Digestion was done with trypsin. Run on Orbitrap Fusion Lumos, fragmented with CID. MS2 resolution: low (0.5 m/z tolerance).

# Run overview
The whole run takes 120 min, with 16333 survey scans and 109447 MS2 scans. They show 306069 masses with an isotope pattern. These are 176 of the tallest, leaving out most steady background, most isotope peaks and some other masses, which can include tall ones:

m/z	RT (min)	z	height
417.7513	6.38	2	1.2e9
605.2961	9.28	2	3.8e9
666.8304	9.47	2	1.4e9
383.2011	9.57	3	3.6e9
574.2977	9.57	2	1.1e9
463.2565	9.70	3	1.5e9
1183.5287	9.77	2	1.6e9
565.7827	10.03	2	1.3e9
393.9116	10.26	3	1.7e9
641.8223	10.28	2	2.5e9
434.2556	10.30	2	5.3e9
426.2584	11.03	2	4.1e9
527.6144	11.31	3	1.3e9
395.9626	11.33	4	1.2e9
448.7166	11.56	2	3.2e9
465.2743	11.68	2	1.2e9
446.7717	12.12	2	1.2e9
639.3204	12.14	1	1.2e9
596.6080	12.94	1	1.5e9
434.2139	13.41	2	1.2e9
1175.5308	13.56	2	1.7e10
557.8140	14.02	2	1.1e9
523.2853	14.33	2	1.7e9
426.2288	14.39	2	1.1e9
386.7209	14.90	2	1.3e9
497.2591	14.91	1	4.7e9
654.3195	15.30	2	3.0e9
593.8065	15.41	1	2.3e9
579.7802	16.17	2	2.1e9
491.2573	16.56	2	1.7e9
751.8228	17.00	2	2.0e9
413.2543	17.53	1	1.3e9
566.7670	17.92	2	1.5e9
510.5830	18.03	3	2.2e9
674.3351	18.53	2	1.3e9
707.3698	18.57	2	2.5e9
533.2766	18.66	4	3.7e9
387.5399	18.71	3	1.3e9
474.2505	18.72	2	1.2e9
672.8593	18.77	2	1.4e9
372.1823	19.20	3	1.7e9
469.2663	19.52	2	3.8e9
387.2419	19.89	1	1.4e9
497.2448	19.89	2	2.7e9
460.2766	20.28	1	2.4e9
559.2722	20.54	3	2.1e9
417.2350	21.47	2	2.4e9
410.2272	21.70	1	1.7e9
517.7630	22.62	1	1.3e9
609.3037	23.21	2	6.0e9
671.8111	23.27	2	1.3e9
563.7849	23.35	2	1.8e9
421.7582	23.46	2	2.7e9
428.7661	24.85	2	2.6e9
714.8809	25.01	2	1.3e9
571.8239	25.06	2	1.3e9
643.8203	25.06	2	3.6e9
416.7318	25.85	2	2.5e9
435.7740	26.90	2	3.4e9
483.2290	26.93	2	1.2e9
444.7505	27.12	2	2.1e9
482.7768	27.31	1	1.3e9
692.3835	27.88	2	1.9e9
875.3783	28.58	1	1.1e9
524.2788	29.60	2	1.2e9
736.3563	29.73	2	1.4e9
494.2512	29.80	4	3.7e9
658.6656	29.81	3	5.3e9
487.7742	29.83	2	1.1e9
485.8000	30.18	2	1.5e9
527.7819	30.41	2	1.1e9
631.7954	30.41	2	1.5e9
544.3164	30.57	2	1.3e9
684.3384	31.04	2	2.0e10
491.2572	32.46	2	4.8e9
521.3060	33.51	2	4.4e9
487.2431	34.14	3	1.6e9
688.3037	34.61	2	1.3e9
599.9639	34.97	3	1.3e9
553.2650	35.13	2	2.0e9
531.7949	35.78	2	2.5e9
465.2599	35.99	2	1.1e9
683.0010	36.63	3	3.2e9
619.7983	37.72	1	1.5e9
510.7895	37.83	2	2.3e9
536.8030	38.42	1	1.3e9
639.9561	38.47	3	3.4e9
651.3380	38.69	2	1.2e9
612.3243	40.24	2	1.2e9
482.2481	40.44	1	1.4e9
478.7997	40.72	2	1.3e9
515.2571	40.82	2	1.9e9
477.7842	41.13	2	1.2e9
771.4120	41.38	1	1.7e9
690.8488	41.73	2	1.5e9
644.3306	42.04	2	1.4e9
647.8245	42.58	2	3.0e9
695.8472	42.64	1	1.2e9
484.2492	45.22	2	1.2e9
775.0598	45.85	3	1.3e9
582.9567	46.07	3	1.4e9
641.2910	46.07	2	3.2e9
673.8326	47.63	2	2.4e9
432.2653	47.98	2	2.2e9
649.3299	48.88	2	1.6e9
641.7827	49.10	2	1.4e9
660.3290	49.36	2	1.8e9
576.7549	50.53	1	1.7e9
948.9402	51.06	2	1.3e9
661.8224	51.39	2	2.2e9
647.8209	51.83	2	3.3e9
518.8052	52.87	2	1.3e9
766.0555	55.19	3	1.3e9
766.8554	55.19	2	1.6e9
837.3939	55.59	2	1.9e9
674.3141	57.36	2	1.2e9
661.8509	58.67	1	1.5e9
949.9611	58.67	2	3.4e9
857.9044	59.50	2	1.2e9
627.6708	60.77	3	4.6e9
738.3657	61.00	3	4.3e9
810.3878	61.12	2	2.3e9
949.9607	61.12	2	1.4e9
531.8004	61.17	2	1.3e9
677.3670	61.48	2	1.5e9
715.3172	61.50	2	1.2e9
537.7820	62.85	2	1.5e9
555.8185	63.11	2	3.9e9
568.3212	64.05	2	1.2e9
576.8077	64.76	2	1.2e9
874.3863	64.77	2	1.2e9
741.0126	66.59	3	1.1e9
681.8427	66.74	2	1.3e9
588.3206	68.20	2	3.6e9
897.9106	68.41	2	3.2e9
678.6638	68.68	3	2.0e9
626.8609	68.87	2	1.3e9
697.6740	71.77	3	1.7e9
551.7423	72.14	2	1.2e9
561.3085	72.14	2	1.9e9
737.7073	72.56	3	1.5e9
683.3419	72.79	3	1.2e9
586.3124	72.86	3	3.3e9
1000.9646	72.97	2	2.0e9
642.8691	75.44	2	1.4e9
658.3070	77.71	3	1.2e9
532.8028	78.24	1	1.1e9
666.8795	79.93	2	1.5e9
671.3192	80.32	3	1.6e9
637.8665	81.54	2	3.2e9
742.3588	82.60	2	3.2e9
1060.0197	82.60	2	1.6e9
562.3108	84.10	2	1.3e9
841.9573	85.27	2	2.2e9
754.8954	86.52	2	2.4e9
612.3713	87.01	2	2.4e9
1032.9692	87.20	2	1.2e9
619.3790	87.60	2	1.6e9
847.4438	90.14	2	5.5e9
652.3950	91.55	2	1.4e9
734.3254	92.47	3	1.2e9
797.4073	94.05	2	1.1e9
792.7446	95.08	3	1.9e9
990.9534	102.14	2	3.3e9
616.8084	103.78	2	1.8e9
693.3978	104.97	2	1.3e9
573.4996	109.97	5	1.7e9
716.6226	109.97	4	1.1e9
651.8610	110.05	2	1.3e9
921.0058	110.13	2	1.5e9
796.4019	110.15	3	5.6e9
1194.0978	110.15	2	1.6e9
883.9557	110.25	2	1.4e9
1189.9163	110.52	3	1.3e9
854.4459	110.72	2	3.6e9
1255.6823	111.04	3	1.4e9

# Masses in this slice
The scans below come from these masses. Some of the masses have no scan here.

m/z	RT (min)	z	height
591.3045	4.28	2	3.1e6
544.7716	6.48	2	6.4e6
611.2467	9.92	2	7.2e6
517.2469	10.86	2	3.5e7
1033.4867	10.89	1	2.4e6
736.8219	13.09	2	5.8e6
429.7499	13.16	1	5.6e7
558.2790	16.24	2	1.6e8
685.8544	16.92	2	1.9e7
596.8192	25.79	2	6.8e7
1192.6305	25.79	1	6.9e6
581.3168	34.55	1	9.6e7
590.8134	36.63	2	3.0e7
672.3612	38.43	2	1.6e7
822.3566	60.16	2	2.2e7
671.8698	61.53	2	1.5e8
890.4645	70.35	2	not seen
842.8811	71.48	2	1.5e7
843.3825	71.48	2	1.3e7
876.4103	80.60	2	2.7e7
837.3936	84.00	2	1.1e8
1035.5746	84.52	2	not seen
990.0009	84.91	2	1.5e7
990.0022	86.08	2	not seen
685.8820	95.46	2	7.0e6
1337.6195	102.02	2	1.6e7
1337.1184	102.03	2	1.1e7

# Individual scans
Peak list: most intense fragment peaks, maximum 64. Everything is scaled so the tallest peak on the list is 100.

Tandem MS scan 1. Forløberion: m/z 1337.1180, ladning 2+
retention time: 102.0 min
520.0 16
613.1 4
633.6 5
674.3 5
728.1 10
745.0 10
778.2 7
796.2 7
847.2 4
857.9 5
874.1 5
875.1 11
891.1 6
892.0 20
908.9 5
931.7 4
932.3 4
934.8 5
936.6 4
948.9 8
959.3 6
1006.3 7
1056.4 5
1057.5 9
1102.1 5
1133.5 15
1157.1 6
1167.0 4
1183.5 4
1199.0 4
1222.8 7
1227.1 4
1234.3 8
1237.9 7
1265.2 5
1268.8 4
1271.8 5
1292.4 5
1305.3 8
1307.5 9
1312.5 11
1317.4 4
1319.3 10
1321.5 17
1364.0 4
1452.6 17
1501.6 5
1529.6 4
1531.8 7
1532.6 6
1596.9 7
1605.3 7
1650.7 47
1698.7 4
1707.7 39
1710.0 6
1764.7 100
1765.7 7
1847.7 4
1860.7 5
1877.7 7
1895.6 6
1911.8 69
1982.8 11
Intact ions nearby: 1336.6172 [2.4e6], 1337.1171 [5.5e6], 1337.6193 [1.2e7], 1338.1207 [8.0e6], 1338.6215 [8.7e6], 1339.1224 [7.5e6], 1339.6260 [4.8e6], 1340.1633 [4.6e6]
Fragment matches: 520.0 is y4, 796.2 is y6, 959.3 is y7, 1133.5 is y9, 1321.5 is y11, 1452.6 is y12, 1650.7 is y14, 1707.7 is y15, 1764.7 is y16, 1911.8 is y17, 1982.8 is y18, 1102.1 is y20²⁺, 1877.7 is b18, 1006.3 is b10-NH3, 1860.7 is b18-NH3, 1765.7 is y16 M+1
Best match: NNNQYGAFGGPTMSTSSYYLYPLK
Confidence: 99%

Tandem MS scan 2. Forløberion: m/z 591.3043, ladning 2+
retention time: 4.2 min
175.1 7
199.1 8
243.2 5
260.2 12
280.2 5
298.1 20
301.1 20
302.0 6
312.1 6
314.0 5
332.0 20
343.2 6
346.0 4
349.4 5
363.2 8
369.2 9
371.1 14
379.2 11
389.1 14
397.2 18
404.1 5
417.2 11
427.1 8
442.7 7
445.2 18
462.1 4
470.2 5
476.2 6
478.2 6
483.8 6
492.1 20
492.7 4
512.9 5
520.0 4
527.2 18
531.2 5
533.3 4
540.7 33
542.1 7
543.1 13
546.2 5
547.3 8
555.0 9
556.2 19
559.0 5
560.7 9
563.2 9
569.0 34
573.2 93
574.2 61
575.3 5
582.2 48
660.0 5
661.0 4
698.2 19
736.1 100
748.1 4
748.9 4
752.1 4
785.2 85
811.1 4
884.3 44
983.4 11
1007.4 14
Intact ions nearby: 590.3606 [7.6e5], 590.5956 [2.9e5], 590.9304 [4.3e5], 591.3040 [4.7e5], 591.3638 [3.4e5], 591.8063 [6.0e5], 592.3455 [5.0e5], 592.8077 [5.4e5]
Fragment matches: 175.1 is y1, 312.1 is y2, 470.2 is y4, 698.2 is y6, 785.2 is y7, 884.3 is y8, 442.7 is y8²⁺, 983.4 is y9, 492.1 is y9²⁺, 540.7 is y10²⁺, 199.1 is b2, 298.1 is b3, 397.2 is b4, 1007.4 is b10, 280.2 is b3-H2O, 379.2 is b4-H2O, 369.2 is a4, 582.2 is parent-H2O²⁺
Best match: TPVVSNNSAHR
Confidence: 99%

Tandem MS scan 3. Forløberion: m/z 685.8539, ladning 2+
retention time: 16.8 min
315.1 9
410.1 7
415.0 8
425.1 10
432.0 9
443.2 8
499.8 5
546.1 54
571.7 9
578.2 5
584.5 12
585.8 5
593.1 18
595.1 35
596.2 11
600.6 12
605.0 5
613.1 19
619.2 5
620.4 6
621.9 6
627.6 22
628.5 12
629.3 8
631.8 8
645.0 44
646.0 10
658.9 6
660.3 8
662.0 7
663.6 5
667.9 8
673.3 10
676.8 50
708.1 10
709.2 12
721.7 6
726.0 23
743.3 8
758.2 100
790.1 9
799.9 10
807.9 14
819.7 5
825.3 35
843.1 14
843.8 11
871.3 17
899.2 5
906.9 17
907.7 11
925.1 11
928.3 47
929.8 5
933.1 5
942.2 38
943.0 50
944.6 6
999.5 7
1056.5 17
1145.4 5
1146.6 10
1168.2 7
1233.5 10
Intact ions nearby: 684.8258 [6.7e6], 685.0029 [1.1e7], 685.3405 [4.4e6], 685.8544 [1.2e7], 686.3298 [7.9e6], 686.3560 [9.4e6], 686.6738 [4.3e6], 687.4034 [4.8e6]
Fragment matches: 432.0 is y4, 546.1 is y5, 645.0 is y6, 758.2 is y7, 871.3 is y8, 928.3 is y9, 999.5 is y10, 1056.5 is y11, 593.1 is y12²⁺, 315.1 is b3, 443.2 is b5, 613.1 is b7, 825.3 is b9, 425.1 is b5-H2O, 595.1 is b7-H2O, 708.1 is b8-H2O, 709.2 is b8-NH3, 415.0 is a5 or y4-NH3, 676.8 is parent-H2O²⁺, 596.2 is b7-H2O M+1, 646.0 is y6 M+1
Best match: GQEGAGILVNNNGK
Confidence: 99%

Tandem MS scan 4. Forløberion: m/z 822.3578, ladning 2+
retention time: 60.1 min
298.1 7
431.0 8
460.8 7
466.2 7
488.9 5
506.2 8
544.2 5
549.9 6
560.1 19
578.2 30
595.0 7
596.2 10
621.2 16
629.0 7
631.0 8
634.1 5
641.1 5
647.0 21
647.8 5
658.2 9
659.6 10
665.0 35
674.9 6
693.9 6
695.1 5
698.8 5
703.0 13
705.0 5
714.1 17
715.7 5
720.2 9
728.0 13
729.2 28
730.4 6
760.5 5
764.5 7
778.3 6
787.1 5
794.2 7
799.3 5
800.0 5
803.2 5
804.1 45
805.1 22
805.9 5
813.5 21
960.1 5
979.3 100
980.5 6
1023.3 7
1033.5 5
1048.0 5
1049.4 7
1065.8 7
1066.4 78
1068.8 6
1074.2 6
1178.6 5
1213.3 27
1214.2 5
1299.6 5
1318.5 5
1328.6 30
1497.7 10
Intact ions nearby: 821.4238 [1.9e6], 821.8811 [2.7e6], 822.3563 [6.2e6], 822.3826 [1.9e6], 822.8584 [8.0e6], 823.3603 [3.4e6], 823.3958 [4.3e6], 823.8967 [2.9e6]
Fragment matches: 506.2 is y4, 621.2 is y5, 979.3 is y8, 1066.4 is y9, 1213.3 is y10, 1328.6 is y11, 714.1 is y12²⁺, 431.0 is b4, 578.2 is b5, 1023.3 is b9, 1497.7 is b13, 1049.4 is y9-NH3, 298.1 is b3-H2O, 560.1 is b5-H2O, 647.0 is b6-H2O, 665.0 is b6 or y11²⁺, 813.5 is parent-H2O²⁺, 1214.2 is y10 M+1
Best match: DTVDFSPNFDETEK
Confidence: 99%

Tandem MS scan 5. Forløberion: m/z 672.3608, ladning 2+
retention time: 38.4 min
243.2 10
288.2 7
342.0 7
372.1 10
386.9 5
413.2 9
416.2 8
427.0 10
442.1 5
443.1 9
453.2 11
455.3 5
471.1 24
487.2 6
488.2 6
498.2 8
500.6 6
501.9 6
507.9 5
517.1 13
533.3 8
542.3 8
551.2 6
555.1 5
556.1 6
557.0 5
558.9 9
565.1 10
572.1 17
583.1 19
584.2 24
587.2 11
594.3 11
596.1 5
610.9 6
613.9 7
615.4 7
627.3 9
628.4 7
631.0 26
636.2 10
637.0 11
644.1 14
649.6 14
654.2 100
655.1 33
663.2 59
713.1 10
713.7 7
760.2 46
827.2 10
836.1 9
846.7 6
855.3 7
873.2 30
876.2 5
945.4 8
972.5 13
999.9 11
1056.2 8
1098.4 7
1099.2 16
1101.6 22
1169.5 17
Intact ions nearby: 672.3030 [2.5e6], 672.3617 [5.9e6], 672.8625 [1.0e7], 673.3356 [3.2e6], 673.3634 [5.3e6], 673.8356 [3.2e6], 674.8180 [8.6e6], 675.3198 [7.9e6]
Fragment matches: 288.2 is y2, 416.2 is y3, 517.1 is y4, 760.2 is y6, 873.2 is y7, 972.5 is y8, 1101.6 is y9, 551.2 is y9²⁺, 243.2 is b2, 372.1 is b3, 471.1 is b4, 584.2 is b5, 713.1 is b6, 827.2 is b7, 1056.2 is b9, 1169.5 is b10, 855.3 is y7-H2O, 453.2 is b4-H2O, 443.1 is a4, 663.2 is parent-H2O²⁺
Best match: IEEVIENTQIR
Confidence: 99%

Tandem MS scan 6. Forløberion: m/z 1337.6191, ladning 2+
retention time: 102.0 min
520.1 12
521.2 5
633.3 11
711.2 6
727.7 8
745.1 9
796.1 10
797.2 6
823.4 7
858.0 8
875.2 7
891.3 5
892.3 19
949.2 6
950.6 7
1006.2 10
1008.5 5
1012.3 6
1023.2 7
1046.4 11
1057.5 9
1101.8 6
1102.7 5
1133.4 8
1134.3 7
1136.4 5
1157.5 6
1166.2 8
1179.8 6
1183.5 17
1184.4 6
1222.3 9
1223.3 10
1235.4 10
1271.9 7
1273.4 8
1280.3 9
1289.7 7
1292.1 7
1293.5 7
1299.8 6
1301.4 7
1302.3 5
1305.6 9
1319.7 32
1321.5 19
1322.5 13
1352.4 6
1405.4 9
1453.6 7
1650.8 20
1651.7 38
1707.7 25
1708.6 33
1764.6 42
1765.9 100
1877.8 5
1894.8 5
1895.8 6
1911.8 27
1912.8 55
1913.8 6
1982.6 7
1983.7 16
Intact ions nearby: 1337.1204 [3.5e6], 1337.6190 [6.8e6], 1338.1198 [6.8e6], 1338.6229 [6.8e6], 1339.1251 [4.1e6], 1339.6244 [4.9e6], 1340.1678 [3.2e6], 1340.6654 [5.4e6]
Fragment matches: 520.1 is y4, 633.3 is y5, 796.1 is y6, 1046.4 is y8, 1133.4 is y9, 1321.5 is y11, 1650.8 is y14, 1707.7 is y15, 1764.6 is y16, 1911.8 is y17, 1101.8 is y20²⁺, 1166.2 is y21²⁺, 1223.3 is y22²⁺, 1280.3 is y23²⁺, 1023.2 is b10, 1352.4 is b13, 1877.8 is b18, 1894.8 is y17-NH3, 745.1 is b7-NH3, 891.3 is b8-H2O, 892.3 is b8-NH3, 949.2 is b9-NH3, 1006.2 is b10-NH3, 521.2 is y4 M+1, 797.2 is y6 M+1, 1134.3 is y9 M+1, 1322.5 is y11 M+1, 1895.8 is y17-NH3 M+1
Best match: NNNQYGAFGGPTMSTSSYYLYPLK selected as M+1
Confidence: 99%

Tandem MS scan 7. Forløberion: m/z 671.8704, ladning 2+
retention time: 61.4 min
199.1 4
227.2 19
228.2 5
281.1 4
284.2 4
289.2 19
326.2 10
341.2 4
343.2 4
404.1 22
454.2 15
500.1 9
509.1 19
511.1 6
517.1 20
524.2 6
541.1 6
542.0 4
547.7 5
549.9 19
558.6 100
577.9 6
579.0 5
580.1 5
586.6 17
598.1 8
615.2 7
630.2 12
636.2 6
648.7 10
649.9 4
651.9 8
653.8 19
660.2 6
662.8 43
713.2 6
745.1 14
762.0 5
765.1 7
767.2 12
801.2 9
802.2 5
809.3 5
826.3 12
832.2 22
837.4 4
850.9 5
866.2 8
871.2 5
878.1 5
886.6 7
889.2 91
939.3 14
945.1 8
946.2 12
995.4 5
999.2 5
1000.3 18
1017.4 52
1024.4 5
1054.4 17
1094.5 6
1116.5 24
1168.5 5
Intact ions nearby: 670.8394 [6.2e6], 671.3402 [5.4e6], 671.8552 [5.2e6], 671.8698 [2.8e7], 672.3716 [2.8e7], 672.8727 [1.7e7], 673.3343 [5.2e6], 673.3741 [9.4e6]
Fragment matches: 289.2 is y2, 404.1 is y3, 517.1 is y4, 630.2 is y5, 745.1 is y6, 832.2 is y7, 889.2 is y8, 1017.4 is y9, 509.1 is y9²⁺, 1116.5 is y10, 558.6 is y10²⁺, 615.2 is y11²⁺, 227.2 is b2, 326.2 is b3, 454.2 is b4, 511.1 is b5, 598.1 is b6, 713.2 is b7, 826.3 is b8, 939.3 is b9, 1054.4 is b10, 1168.5 is b11, 871.2 is y8-H2O, 999.2 is y9-H2O, 1000.3 is y9-NH3, 580.1 is b6-H2O, 809.3 is b8-NH3, 199.1 is a2, 500.1 is y4-NH3 or y9-H2O²⁺, 662.8 is parent-H2O²⁺
Best match: LLVQGSDLLDNR
Confidence: 99%

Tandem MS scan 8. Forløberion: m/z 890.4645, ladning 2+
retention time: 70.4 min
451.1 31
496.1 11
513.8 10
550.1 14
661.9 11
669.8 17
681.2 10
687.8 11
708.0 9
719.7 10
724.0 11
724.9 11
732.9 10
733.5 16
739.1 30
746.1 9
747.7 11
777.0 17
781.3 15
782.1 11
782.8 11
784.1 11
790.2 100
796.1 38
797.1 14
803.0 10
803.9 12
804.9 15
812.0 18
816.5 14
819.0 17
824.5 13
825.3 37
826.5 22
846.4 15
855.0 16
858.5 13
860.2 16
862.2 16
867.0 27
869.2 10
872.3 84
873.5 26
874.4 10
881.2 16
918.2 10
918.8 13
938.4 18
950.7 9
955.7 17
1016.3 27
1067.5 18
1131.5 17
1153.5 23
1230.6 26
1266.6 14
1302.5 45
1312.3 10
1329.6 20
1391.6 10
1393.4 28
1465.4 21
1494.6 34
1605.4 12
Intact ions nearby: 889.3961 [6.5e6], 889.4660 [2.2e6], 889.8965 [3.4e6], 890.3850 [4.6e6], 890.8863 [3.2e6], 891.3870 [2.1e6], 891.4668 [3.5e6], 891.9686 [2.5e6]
Fragment matches: 796.1 is y6, 867.0 is y7, 938.4 is y8, 1153.5 is y10, 1266.6 is y11, 790.2 is y14²⁺, 496.1 is b5-H2O, 825.3 is b8-NH3, 1067.5 is b11-H2O, 1230.6 is b12-H2O, 881.2 is parent-H2O²⁺, 797.1 is y6 M+1, 826.5 is b8-NH3 M+1
Best match: SILEALSQAATYNDRK
Confidence: 90%

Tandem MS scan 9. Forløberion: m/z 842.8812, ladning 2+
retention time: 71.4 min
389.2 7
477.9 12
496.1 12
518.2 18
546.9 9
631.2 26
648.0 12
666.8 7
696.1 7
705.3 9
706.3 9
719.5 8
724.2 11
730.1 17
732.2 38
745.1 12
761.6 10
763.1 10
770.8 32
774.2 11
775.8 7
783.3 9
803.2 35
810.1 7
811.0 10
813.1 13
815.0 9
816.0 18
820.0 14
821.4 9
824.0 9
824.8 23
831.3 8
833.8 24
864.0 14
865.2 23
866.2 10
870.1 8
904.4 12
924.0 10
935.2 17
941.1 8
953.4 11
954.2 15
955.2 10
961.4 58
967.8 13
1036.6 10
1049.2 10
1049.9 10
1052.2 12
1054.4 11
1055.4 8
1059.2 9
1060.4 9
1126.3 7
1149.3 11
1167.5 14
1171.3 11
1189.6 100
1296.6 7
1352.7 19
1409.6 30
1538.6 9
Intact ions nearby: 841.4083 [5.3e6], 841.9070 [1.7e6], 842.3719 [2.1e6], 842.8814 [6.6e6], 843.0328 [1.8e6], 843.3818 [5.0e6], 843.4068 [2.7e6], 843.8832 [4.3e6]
Fragment matches: 389.2 is y3, 518.2 is y4, 631.2 is y5, 732.2 is y6, 803.2 is y7, 904.4 is y8, 961.4 is y9, 1189.6 is y10, 1352.7 is y11, 1409.6 is y12, 705.3 is y12²⁺, 770.8 is y13²⁺, 496.1 is b5, 724.2 is b6, 953.4 is b9, 1054.4 is b10, 1167.5 is b11, 1296.6 is b12, 1538.6 is b14, 763.1 is b7-H2O, 935.2 is b9-H2O, 1149.3 is b11-H2O, 696.1 is a6, 833.8 is parent-H2O²⁺, 1055.4 is b10 M+1
Best match: SGMGYC(nem)GTATIEELK
Confidence: 99%

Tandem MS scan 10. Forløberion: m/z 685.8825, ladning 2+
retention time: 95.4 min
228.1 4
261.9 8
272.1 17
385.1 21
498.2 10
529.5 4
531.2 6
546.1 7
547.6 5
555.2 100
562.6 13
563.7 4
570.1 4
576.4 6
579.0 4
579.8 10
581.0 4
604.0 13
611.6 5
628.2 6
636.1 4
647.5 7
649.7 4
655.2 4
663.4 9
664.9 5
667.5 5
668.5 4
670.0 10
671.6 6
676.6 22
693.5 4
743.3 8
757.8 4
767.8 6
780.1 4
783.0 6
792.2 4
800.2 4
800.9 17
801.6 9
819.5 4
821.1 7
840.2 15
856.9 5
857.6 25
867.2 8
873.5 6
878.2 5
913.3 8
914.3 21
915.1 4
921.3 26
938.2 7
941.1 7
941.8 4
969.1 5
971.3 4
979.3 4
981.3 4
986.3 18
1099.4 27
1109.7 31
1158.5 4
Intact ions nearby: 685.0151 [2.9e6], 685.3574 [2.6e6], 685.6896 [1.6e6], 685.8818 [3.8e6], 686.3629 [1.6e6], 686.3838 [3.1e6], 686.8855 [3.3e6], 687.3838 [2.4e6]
Fragment matches: 272.1 is y2, 385.1 is y3, 498.2 is y4, 840.2 is y7, 1109.7 is y10, 555.2 is y10²⁺, 261.9 is b2, 531.2 is b5, 986.3 is b9, 1099.4 is b10, 570.1 is b6-H2O, 670.0 is b7-NH3, 676.6 is parent-H2O²⁺
Best match: FNPATGVWLIPR
Confidence: 99%

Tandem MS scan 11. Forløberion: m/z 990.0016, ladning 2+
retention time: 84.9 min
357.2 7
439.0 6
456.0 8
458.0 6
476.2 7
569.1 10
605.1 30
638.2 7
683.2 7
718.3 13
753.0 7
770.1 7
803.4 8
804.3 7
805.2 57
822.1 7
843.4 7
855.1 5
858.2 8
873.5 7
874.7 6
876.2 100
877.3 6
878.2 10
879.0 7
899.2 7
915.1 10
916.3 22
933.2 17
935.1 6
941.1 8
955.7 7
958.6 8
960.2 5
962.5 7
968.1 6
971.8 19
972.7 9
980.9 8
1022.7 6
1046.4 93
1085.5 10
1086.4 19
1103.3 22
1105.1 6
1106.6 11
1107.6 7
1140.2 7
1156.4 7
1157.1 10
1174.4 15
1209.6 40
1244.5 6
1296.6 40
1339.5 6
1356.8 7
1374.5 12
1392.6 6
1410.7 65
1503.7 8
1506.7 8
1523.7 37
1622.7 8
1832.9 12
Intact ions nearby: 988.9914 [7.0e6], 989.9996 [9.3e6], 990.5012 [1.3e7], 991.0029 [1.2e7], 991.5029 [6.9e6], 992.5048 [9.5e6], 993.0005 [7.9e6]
Fragment matches: 476.2 is y4, 605.1 is y5, 718.3 is y6, 805.2 is y7, 876.2 is y8, 1046.4 is y10, 1209.6 is y11, 1296.6 is y12, 1410.7 is y13, 1523.7 is y14, 1622.7 is y15, 357.2 is b3, 456.0 is b4, 569.1 is b5, 683.2 is b6, 770.1 is b7, 1103.3 is b10, 1174.4 is b11, 1374.5 is b13, 1503.7 is b14, 1832.9 is b17, 458.0 is y4-H2O, 858.2 is y8-H2O, 1392.6 is y13-H2O, 1506.7 is y14-NH3, 439.0 is b4-NH3, 915.1 is b8-H2O, 916.3 is b8-NH3, 1085.5 is b10-H2O, 1086.4 is b10-NH3, 1156.4 is b11-H2O, 1244.5 is b12-NH3, 933.2 is b8 or y17²⁺, 980.9 is parent-H2O²⁺, 877.3 is y8 M+1
Best match: INEVLNSYGIASIEEAEK
Confidence: 99%

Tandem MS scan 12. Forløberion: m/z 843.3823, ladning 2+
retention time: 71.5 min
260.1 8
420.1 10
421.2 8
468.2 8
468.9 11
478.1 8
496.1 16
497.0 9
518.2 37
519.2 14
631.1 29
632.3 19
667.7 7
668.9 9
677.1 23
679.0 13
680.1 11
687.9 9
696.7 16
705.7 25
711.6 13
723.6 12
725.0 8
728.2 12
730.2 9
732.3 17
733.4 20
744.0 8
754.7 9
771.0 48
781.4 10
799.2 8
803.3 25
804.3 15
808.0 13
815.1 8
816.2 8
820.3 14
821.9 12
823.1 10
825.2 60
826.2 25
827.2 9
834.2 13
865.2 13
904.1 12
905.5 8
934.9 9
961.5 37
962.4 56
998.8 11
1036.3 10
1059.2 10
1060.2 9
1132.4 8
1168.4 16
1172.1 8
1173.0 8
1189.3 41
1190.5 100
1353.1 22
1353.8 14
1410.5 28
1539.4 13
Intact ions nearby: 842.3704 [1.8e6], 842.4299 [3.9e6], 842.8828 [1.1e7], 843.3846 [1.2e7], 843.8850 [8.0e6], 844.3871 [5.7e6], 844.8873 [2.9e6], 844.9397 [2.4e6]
Fragment matches: 260.1 is y2, 518.2 is y4, 631.1 is y5, 732.3 is y6, 803.3 is y7, 961.5 is y9, 1189.3 is y10, 771.0 is y13²⁺, 799.2 is y14²⁺, 496.1 is b5, 667.7 is y11-H2O²⁺, 478.1 is b5-H2O, 1036.3 is b10-H2O, 468.2 is a5, 519.2 is y4 M+1, 804.3 is y7 M+1
Best match: SGMGYC(nem)GTATIEELK selected as M+1
Confidence: 99%

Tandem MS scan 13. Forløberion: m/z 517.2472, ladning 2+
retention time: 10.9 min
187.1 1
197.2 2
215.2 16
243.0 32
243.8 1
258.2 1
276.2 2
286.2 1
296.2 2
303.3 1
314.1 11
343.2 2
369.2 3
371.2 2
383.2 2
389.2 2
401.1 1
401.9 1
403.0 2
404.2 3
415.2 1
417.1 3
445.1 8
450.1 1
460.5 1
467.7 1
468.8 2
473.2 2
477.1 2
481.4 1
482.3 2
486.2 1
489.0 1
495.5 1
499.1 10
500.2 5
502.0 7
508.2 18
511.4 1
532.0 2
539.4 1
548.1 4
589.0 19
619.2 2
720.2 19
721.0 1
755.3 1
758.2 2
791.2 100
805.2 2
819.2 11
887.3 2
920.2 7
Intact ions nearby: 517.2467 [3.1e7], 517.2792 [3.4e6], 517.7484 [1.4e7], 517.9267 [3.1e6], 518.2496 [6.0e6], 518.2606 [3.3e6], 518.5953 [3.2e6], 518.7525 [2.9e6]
Fragment matches: 276.2 is y2, 502.0 is y4, 589.0 is y5, 720.2 is y6, 791.2 is y7, 920.2 is y8, 243.0 is b2, 314.1 is b3, 445.1 is b4, 215.2 is a2, 417.1 is a4, 508.2 is parent-H2O²⁺, 721.0 is y6 M+1
Best match: IEAMSPEEK
Confidence: 99%

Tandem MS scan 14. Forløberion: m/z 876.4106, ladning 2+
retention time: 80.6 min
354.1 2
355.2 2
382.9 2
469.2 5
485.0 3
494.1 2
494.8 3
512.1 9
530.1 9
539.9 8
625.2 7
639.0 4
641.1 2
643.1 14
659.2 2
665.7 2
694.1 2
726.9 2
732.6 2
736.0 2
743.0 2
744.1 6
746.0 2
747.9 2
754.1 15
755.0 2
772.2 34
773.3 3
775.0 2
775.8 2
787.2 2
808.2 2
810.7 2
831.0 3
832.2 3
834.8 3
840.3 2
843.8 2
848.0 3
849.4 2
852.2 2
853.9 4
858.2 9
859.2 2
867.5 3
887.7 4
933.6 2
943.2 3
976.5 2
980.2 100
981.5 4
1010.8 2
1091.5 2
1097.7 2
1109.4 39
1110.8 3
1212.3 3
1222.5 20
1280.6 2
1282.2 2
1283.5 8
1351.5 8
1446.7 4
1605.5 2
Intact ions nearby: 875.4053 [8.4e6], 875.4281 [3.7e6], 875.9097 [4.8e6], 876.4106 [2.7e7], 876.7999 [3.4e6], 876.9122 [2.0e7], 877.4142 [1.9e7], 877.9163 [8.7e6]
Fragment matches: 469.2 is y3, 539.9 is y4, 639.0 is y5, 754.1 is y6, 980.2 is y8, 1109.4 is y9, 1222.5 is y10, 1351.5 is y11, 732.6 is y12²⁺, 530.1 is b5, 643.1 is b6, 772.2 is b7, 1212.3 is b11, 1283.5 is b12, 1091.5 is y9-H2O, 512.1 is b5-H2O, 625.2 is b6-H2O, 755.0 is y6 M+1, 773.3 is b7 M+1
Best match: SAELELEPEDVAYMR
Confidence: 99%

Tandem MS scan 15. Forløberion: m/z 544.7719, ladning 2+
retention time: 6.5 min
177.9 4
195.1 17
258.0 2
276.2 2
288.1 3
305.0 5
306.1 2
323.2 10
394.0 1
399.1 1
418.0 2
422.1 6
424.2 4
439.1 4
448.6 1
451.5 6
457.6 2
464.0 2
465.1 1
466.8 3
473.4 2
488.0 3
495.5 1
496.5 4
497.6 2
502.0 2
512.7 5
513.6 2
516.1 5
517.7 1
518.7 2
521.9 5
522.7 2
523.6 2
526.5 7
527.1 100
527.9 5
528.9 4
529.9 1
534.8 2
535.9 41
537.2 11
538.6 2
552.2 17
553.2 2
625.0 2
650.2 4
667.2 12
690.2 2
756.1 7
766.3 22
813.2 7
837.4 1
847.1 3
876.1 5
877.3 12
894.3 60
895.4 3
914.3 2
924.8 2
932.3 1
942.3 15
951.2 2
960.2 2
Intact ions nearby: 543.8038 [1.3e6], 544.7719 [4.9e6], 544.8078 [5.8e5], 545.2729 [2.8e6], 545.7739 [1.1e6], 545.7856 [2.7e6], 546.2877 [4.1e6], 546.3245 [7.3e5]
Fragment matches: 439.1 is y3, 552.2 is y4, 667.2 is y5, 766.3 is y6, 894.3 is y7, 516.1 is y8²⁺, 195.1 is b2, 323.2 is b3, 537.2 is b5, 813.2 is b7, 942.3 is b8, 258.0 is y2-H2O, 877.3 is y7-NH3, 177.9 is b2-NH3, 305.0 is b3-H2O, 535.9 is parent-H2O²⁺, 553.2 is y4 M+1, 895.4 is y7 M+1
Best match: GHQVDLYEK
Confidence: 99%

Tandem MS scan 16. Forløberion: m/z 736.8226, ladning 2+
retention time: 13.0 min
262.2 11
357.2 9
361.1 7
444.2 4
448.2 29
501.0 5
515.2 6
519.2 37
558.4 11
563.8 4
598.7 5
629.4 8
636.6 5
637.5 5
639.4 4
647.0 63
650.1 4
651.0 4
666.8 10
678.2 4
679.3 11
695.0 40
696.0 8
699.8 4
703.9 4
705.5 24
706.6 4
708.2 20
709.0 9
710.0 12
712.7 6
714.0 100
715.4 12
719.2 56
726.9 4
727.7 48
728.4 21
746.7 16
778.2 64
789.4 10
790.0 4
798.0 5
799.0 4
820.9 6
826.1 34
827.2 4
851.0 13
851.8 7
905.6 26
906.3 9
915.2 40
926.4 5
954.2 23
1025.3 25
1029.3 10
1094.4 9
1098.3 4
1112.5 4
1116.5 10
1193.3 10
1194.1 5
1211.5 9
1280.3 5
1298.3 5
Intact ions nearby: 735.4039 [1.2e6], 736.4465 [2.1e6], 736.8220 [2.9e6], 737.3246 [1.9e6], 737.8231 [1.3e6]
Fragment matches: 262.2 is y2, 361.1 is y3, 448.2 is y4, 519.2 is y5, 647.0 is y6, 778.2 is y7, 915.2 is y8, 1029.3 is y9, 515.2 is y9²⁺, 1116.5 is y10, 357.2 is b2, 444.2 is b3, 695.0 is b5, 826.1 is b6, 954.2 is b7, 1025.3 is b8, 1112.5 is b9, 1211.5 is b10, 1298.3 is b11, 501.0 is y5-H2O, 1098.3 is y10-H2O, 678.2 is b5-NH3, 1094.4 is b9-H2O, 1193.3 is b10-H2O, 1280.3 is b11-H2O, 727.7 is parent-H2O²⁺, 696.0 is b5 M+1, 827.2 is b6 M+1, 1194.1 is b10-H2O M+1
Best match: C(nem)QSNHMQASVSR
Confidence: 99%

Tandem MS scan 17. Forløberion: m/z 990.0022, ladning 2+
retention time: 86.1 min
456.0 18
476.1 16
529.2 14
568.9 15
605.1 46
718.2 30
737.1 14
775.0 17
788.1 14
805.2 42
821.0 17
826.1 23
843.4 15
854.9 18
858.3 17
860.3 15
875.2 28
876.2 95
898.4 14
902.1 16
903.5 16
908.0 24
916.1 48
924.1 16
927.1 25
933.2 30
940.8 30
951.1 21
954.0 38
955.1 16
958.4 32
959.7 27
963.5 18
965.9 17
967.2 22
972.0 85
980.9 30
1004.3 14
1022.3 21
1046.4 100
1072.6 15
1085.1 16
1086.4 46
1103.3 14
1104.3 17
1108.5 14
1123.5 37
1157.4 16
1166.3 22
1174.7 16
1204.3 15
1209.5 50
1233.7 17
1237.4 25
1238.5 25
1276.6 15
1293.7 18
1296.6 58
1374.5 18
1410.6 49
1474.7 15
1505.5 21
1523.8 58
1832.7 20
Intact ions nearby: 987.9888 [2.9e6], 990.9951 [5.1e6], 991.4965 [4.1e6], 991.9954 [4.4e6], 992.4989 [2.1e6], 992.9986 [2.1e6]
The same precursor as scan 11. Recurring here: that scan's y6, y7, y8, y10, y11, y12, y13 and y14.
Fragment matches: 476.1 is y4, 605.1 is y5, 718.2 is y6, 805.2 is y7, 876.2 is y8, 1046.4 is y10, 1209.5 is y11, 1296.6 is y12, 1410.6 is y13, 1523.8 is y14, 456.0 is b4, 933.2 is b8, 1103.3 is b10, 1174.7 is b11, 1374.5 is b13, 1832.7 is b17, 858.3 is y8-H2O, 1086.4 is b10-NH3, 1157.4 is b11-NH3, 980.9 is parent-H2O²⁺
Best match: INEVLNSYGIASIEEAEK
Confidence: 99%

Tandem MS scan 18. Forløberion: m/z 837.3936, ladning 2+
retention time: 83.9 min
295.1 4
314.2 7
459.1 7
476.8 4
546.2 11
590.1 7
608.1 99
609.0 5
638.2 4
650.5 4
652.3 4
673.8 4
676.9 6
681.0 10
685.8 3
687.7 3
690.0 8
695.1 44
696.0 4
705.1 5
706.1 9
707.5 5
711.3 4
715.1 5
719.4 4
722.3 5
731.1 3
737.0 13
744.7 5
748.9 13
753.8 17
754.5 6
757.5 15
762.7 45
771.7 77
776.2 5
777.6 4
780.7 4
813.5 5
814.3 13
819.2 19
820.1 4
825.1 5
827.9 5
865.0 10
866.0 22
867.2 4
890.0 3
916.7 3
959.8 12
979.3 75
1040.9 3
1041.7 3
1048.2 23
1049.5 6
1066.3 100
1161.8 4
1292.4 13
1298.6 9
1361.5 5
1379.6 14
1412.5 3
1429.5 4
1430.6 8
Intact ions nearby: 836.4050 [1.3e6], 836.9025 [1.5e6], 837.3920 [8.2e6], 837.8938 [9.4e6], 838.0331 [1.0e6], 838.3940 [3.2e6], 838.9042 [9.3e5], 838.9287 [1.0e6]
Fragment matches: 295.1 is y2, 695.1 is y6, 1066.3 is y9, 687.7 is y12²⁺, 737.0 is b6, 979.3 is b8, 1292.4 is b11, 1379.6 is b12, 771.7 is b13²⁺, 1361.5 is b12-H2O, 762.7 is b13-H2O²⁺, 608.1 is y5 or b5, 1048.2 is b9-H2O or y9-H2O, 696.0 is y6 M+1
Best match: WLHGNEELSPESYL
Confidence: 99%

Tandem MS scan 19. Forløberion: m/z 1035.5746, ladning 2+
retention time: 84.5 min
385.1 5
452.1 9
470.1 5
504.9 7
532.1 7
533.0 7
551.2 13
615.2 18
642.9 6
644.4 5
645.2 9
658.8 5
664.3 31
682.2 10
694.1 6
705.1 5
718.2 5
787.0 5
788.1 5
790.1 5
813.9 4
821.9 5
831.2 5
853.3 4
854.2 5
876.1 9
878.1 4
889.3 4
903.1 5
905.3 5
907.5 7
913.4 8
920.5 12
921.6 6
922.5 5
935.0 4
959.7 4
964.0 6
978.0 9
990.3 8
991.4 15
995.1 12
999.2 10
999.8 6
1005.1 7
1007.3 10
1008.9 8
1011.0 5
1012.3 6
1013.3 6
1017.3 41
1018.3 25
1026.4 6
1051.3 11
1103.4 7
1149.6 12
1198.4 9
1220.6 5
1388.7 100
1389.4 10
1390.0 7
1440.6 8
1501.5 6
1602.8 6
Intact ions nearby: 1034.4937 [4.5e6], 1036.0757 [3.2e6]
Fragment matches: 876.1 is y9, 1149.6 is y12, 1220.6 is y13, 1388.7 is y15, 1501.5 is y16, 1602.8 is y17, 682.2 is b7, 551.2 is b6-H2O, 664.3 is b7-H2O, 1026.4 is parent-H2O²⁺
Best match: VGVVLTIPAAGSEGSGNTVITK
Confidence: 90%

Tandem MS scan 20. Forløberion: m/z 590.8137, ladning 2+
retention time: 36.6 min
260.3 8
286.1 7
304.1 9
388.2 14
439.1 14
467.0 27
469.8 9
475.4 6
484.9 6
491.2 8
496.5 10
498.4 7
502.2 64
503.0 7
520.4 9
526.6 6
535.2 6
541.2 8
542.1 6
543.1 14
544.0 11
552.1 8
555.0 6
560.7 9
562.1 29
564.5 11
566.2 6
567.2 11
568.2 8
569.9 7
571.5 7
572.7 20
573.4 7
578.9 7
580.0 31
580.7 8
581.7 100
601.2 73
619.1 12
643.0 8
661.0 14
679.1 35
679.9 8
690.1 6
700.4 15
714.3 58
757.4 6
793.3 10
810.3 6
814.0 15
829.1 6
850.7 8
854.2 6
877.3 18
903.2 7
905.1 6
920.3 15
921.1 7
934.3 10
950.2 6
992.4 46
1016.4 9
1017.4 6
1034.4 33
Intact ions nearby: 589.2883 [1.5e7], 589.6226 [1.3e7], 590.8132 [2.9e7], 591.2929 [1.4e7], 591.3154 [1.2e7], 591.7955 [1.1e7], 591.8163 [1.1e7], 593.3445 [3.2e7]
Fragment matches: 260.3 is y2, 388.2 is y3, 502.2 is y4, 601.2 is y5, 714.3 is y6, 877.3 is y7, 992.4 is y8, 304.1 is b3, 467.0 is b4, 580.0 is b5, 679.1 is b6, 793.3 is b7, 1034.4 is b9, 286.1 is b3-H2O, 562.1 is b5-H2O, 661.0 is b6-H2O, 903.2 is b8-H2O, 1016.4 is b9-H2O, 439.1 is a4 or y7²⁺, 581.7 is parent-H2O²⁺, 503.0 is y4 M+1
Best match: STDYLVNQIK
Confidence: 99%

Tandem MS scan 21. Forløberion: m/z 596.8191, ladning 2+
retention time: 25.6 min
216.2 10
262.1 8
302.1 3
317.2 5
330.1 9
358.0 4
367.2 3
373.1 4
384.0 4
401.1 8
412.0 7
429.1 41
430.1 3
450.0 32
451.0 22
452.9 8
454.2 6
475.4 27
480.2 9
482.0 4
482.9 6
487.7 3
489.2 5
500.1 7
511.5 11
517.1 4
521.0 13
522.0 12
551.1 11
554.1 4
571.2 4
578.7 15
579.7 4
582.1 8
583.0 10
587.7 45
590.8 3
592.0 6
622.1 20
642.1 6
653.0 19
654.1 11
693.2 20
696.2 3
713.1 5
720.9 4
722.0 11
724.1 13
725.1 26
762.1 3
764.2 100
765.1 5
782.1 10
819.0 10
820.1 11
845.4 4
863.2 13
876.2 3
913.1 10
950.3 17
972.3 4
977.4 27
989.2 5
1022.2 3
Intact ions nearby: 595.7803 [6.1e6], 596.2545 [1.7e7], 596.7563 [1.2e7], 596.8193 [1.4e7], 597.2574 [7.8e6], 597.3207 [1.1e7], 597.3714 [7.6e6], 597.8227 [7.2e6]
Fragment matches: 317.2 is y3, 480.2 is y4, 551.1 is y5, 622.1 is y6, 693.2 is y7, 764.2 is y8, 863.2 is y9, 977.4 is y10, 489.2 is y10²⁺, 216.2 is b2, 330.1 is b3, 429.1 is b4, 500.1 is b5, 571.2 is b6, 642.1 is b7, 713.1 is b8, 876.2 is b9, 989.2 is b10, 412.0 is b4-NH3, 482.0 is b5-H2O, 482.9 is b5-NH3, 554.1 is b6-NH3, 696.2 is b8-NH3, 972.3 is b10-NH3, 401.1 is a4, 587.7 is parent-H2O²⁺, 430.1 is b4 M+1, 765.1 is y8 M+1
Best match: TNNVAAAAYLGK
Confidence: 99%

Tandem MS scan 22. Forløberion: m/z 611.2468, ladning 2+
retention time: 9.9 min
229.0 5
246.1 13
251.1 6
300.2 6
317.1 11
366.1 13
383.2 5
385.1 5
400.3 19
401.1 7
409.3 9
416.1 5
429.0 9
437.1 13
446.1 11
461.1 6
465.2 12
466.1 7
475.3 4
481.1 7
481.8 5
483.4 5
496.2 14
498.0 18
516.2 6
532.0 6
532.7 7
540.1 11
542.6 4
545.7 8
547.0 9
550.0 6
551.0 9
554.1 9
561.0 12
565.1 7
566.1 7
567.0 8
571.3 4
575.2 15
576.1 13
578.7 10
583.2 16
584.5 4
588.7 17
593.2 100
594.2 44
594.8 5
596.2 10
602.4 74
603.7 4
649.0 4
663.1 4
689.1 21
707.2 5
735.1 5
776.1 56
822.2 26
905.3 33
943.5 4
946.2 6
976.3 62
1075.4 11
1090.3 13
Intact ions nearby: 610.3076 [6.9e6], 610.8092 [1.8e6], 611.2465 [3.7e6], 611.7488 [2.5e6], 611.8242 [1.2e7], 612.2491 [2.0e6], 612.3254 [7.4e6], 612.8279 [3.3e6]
Fragment matches: 561.0 is y4, 689.1 is y6, 776.1 is y7, 905.3 is y8, 976.3 is y9, 1090.3 is y10, 545.7 is y10²⁺, 246.1 is b2, 317.1 is b3, 446.1 is b4, 1075.4 is b10, 229.0 is b2-NH3, 300.2 is b3-NH3, 429.0 is b4-NH3, 516.2 is b5-NH3, 602.4 is parent-H2O²⁺
Best match: MNAESGAC(nem)ADK
Confidence: 99%

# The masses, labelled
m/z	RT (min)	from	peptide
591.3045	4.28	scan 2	TPVVSNNSAHR
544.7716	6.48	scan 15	GHQVDLYEK
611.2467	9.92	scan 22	MNAESGAC(nem)ADK
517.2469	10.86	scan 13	IEAMSPEEK
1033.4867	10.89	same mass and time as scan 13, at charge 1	IEAMSPEEK
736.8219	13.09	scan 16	C(nem)QSNHMQASVSR
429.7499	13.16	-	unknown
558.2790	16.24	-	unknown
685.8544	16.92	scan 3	GQEGAGILVNNNGK
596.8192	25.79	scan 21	TNNVAAAAYLGK
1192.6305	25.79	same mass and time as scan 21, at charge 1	TNNVAAAAYLGK
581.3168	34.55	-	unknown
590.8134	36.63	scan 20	STDYLVNQIK
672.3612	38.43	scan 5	IEEVIENTQIR
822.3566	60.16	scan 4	DTVDFSPNFDETEK
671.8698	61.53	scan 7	LLVQGSDLLDNR
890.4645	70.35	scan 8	SILEALSQAATYNDRK
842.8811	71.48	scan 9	SGMGYC(nem)GTATIEELK
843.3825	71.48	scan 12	SGMGYC(nem)GTATIEELK selected as M+1
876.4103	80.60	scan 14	SAELELEPEDVAYMR
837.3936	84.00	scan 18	WLHGNEELSPESYL
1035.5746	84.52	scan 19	VGVVLTIPAAGSEGSGNTVITK
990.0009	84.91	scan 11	INEVLNSYGIASIEEAEK
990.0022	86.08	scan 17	INEVLNSYGIASIEEAEK
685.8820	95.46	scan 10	FNPATGVWLIPR
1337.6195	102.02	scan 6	NNNQYGAFGGPTMSTSSYYLYPLK selected as M+1
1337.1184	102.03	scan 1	NNNQYGAFGGPTMSTSSYYLYPLK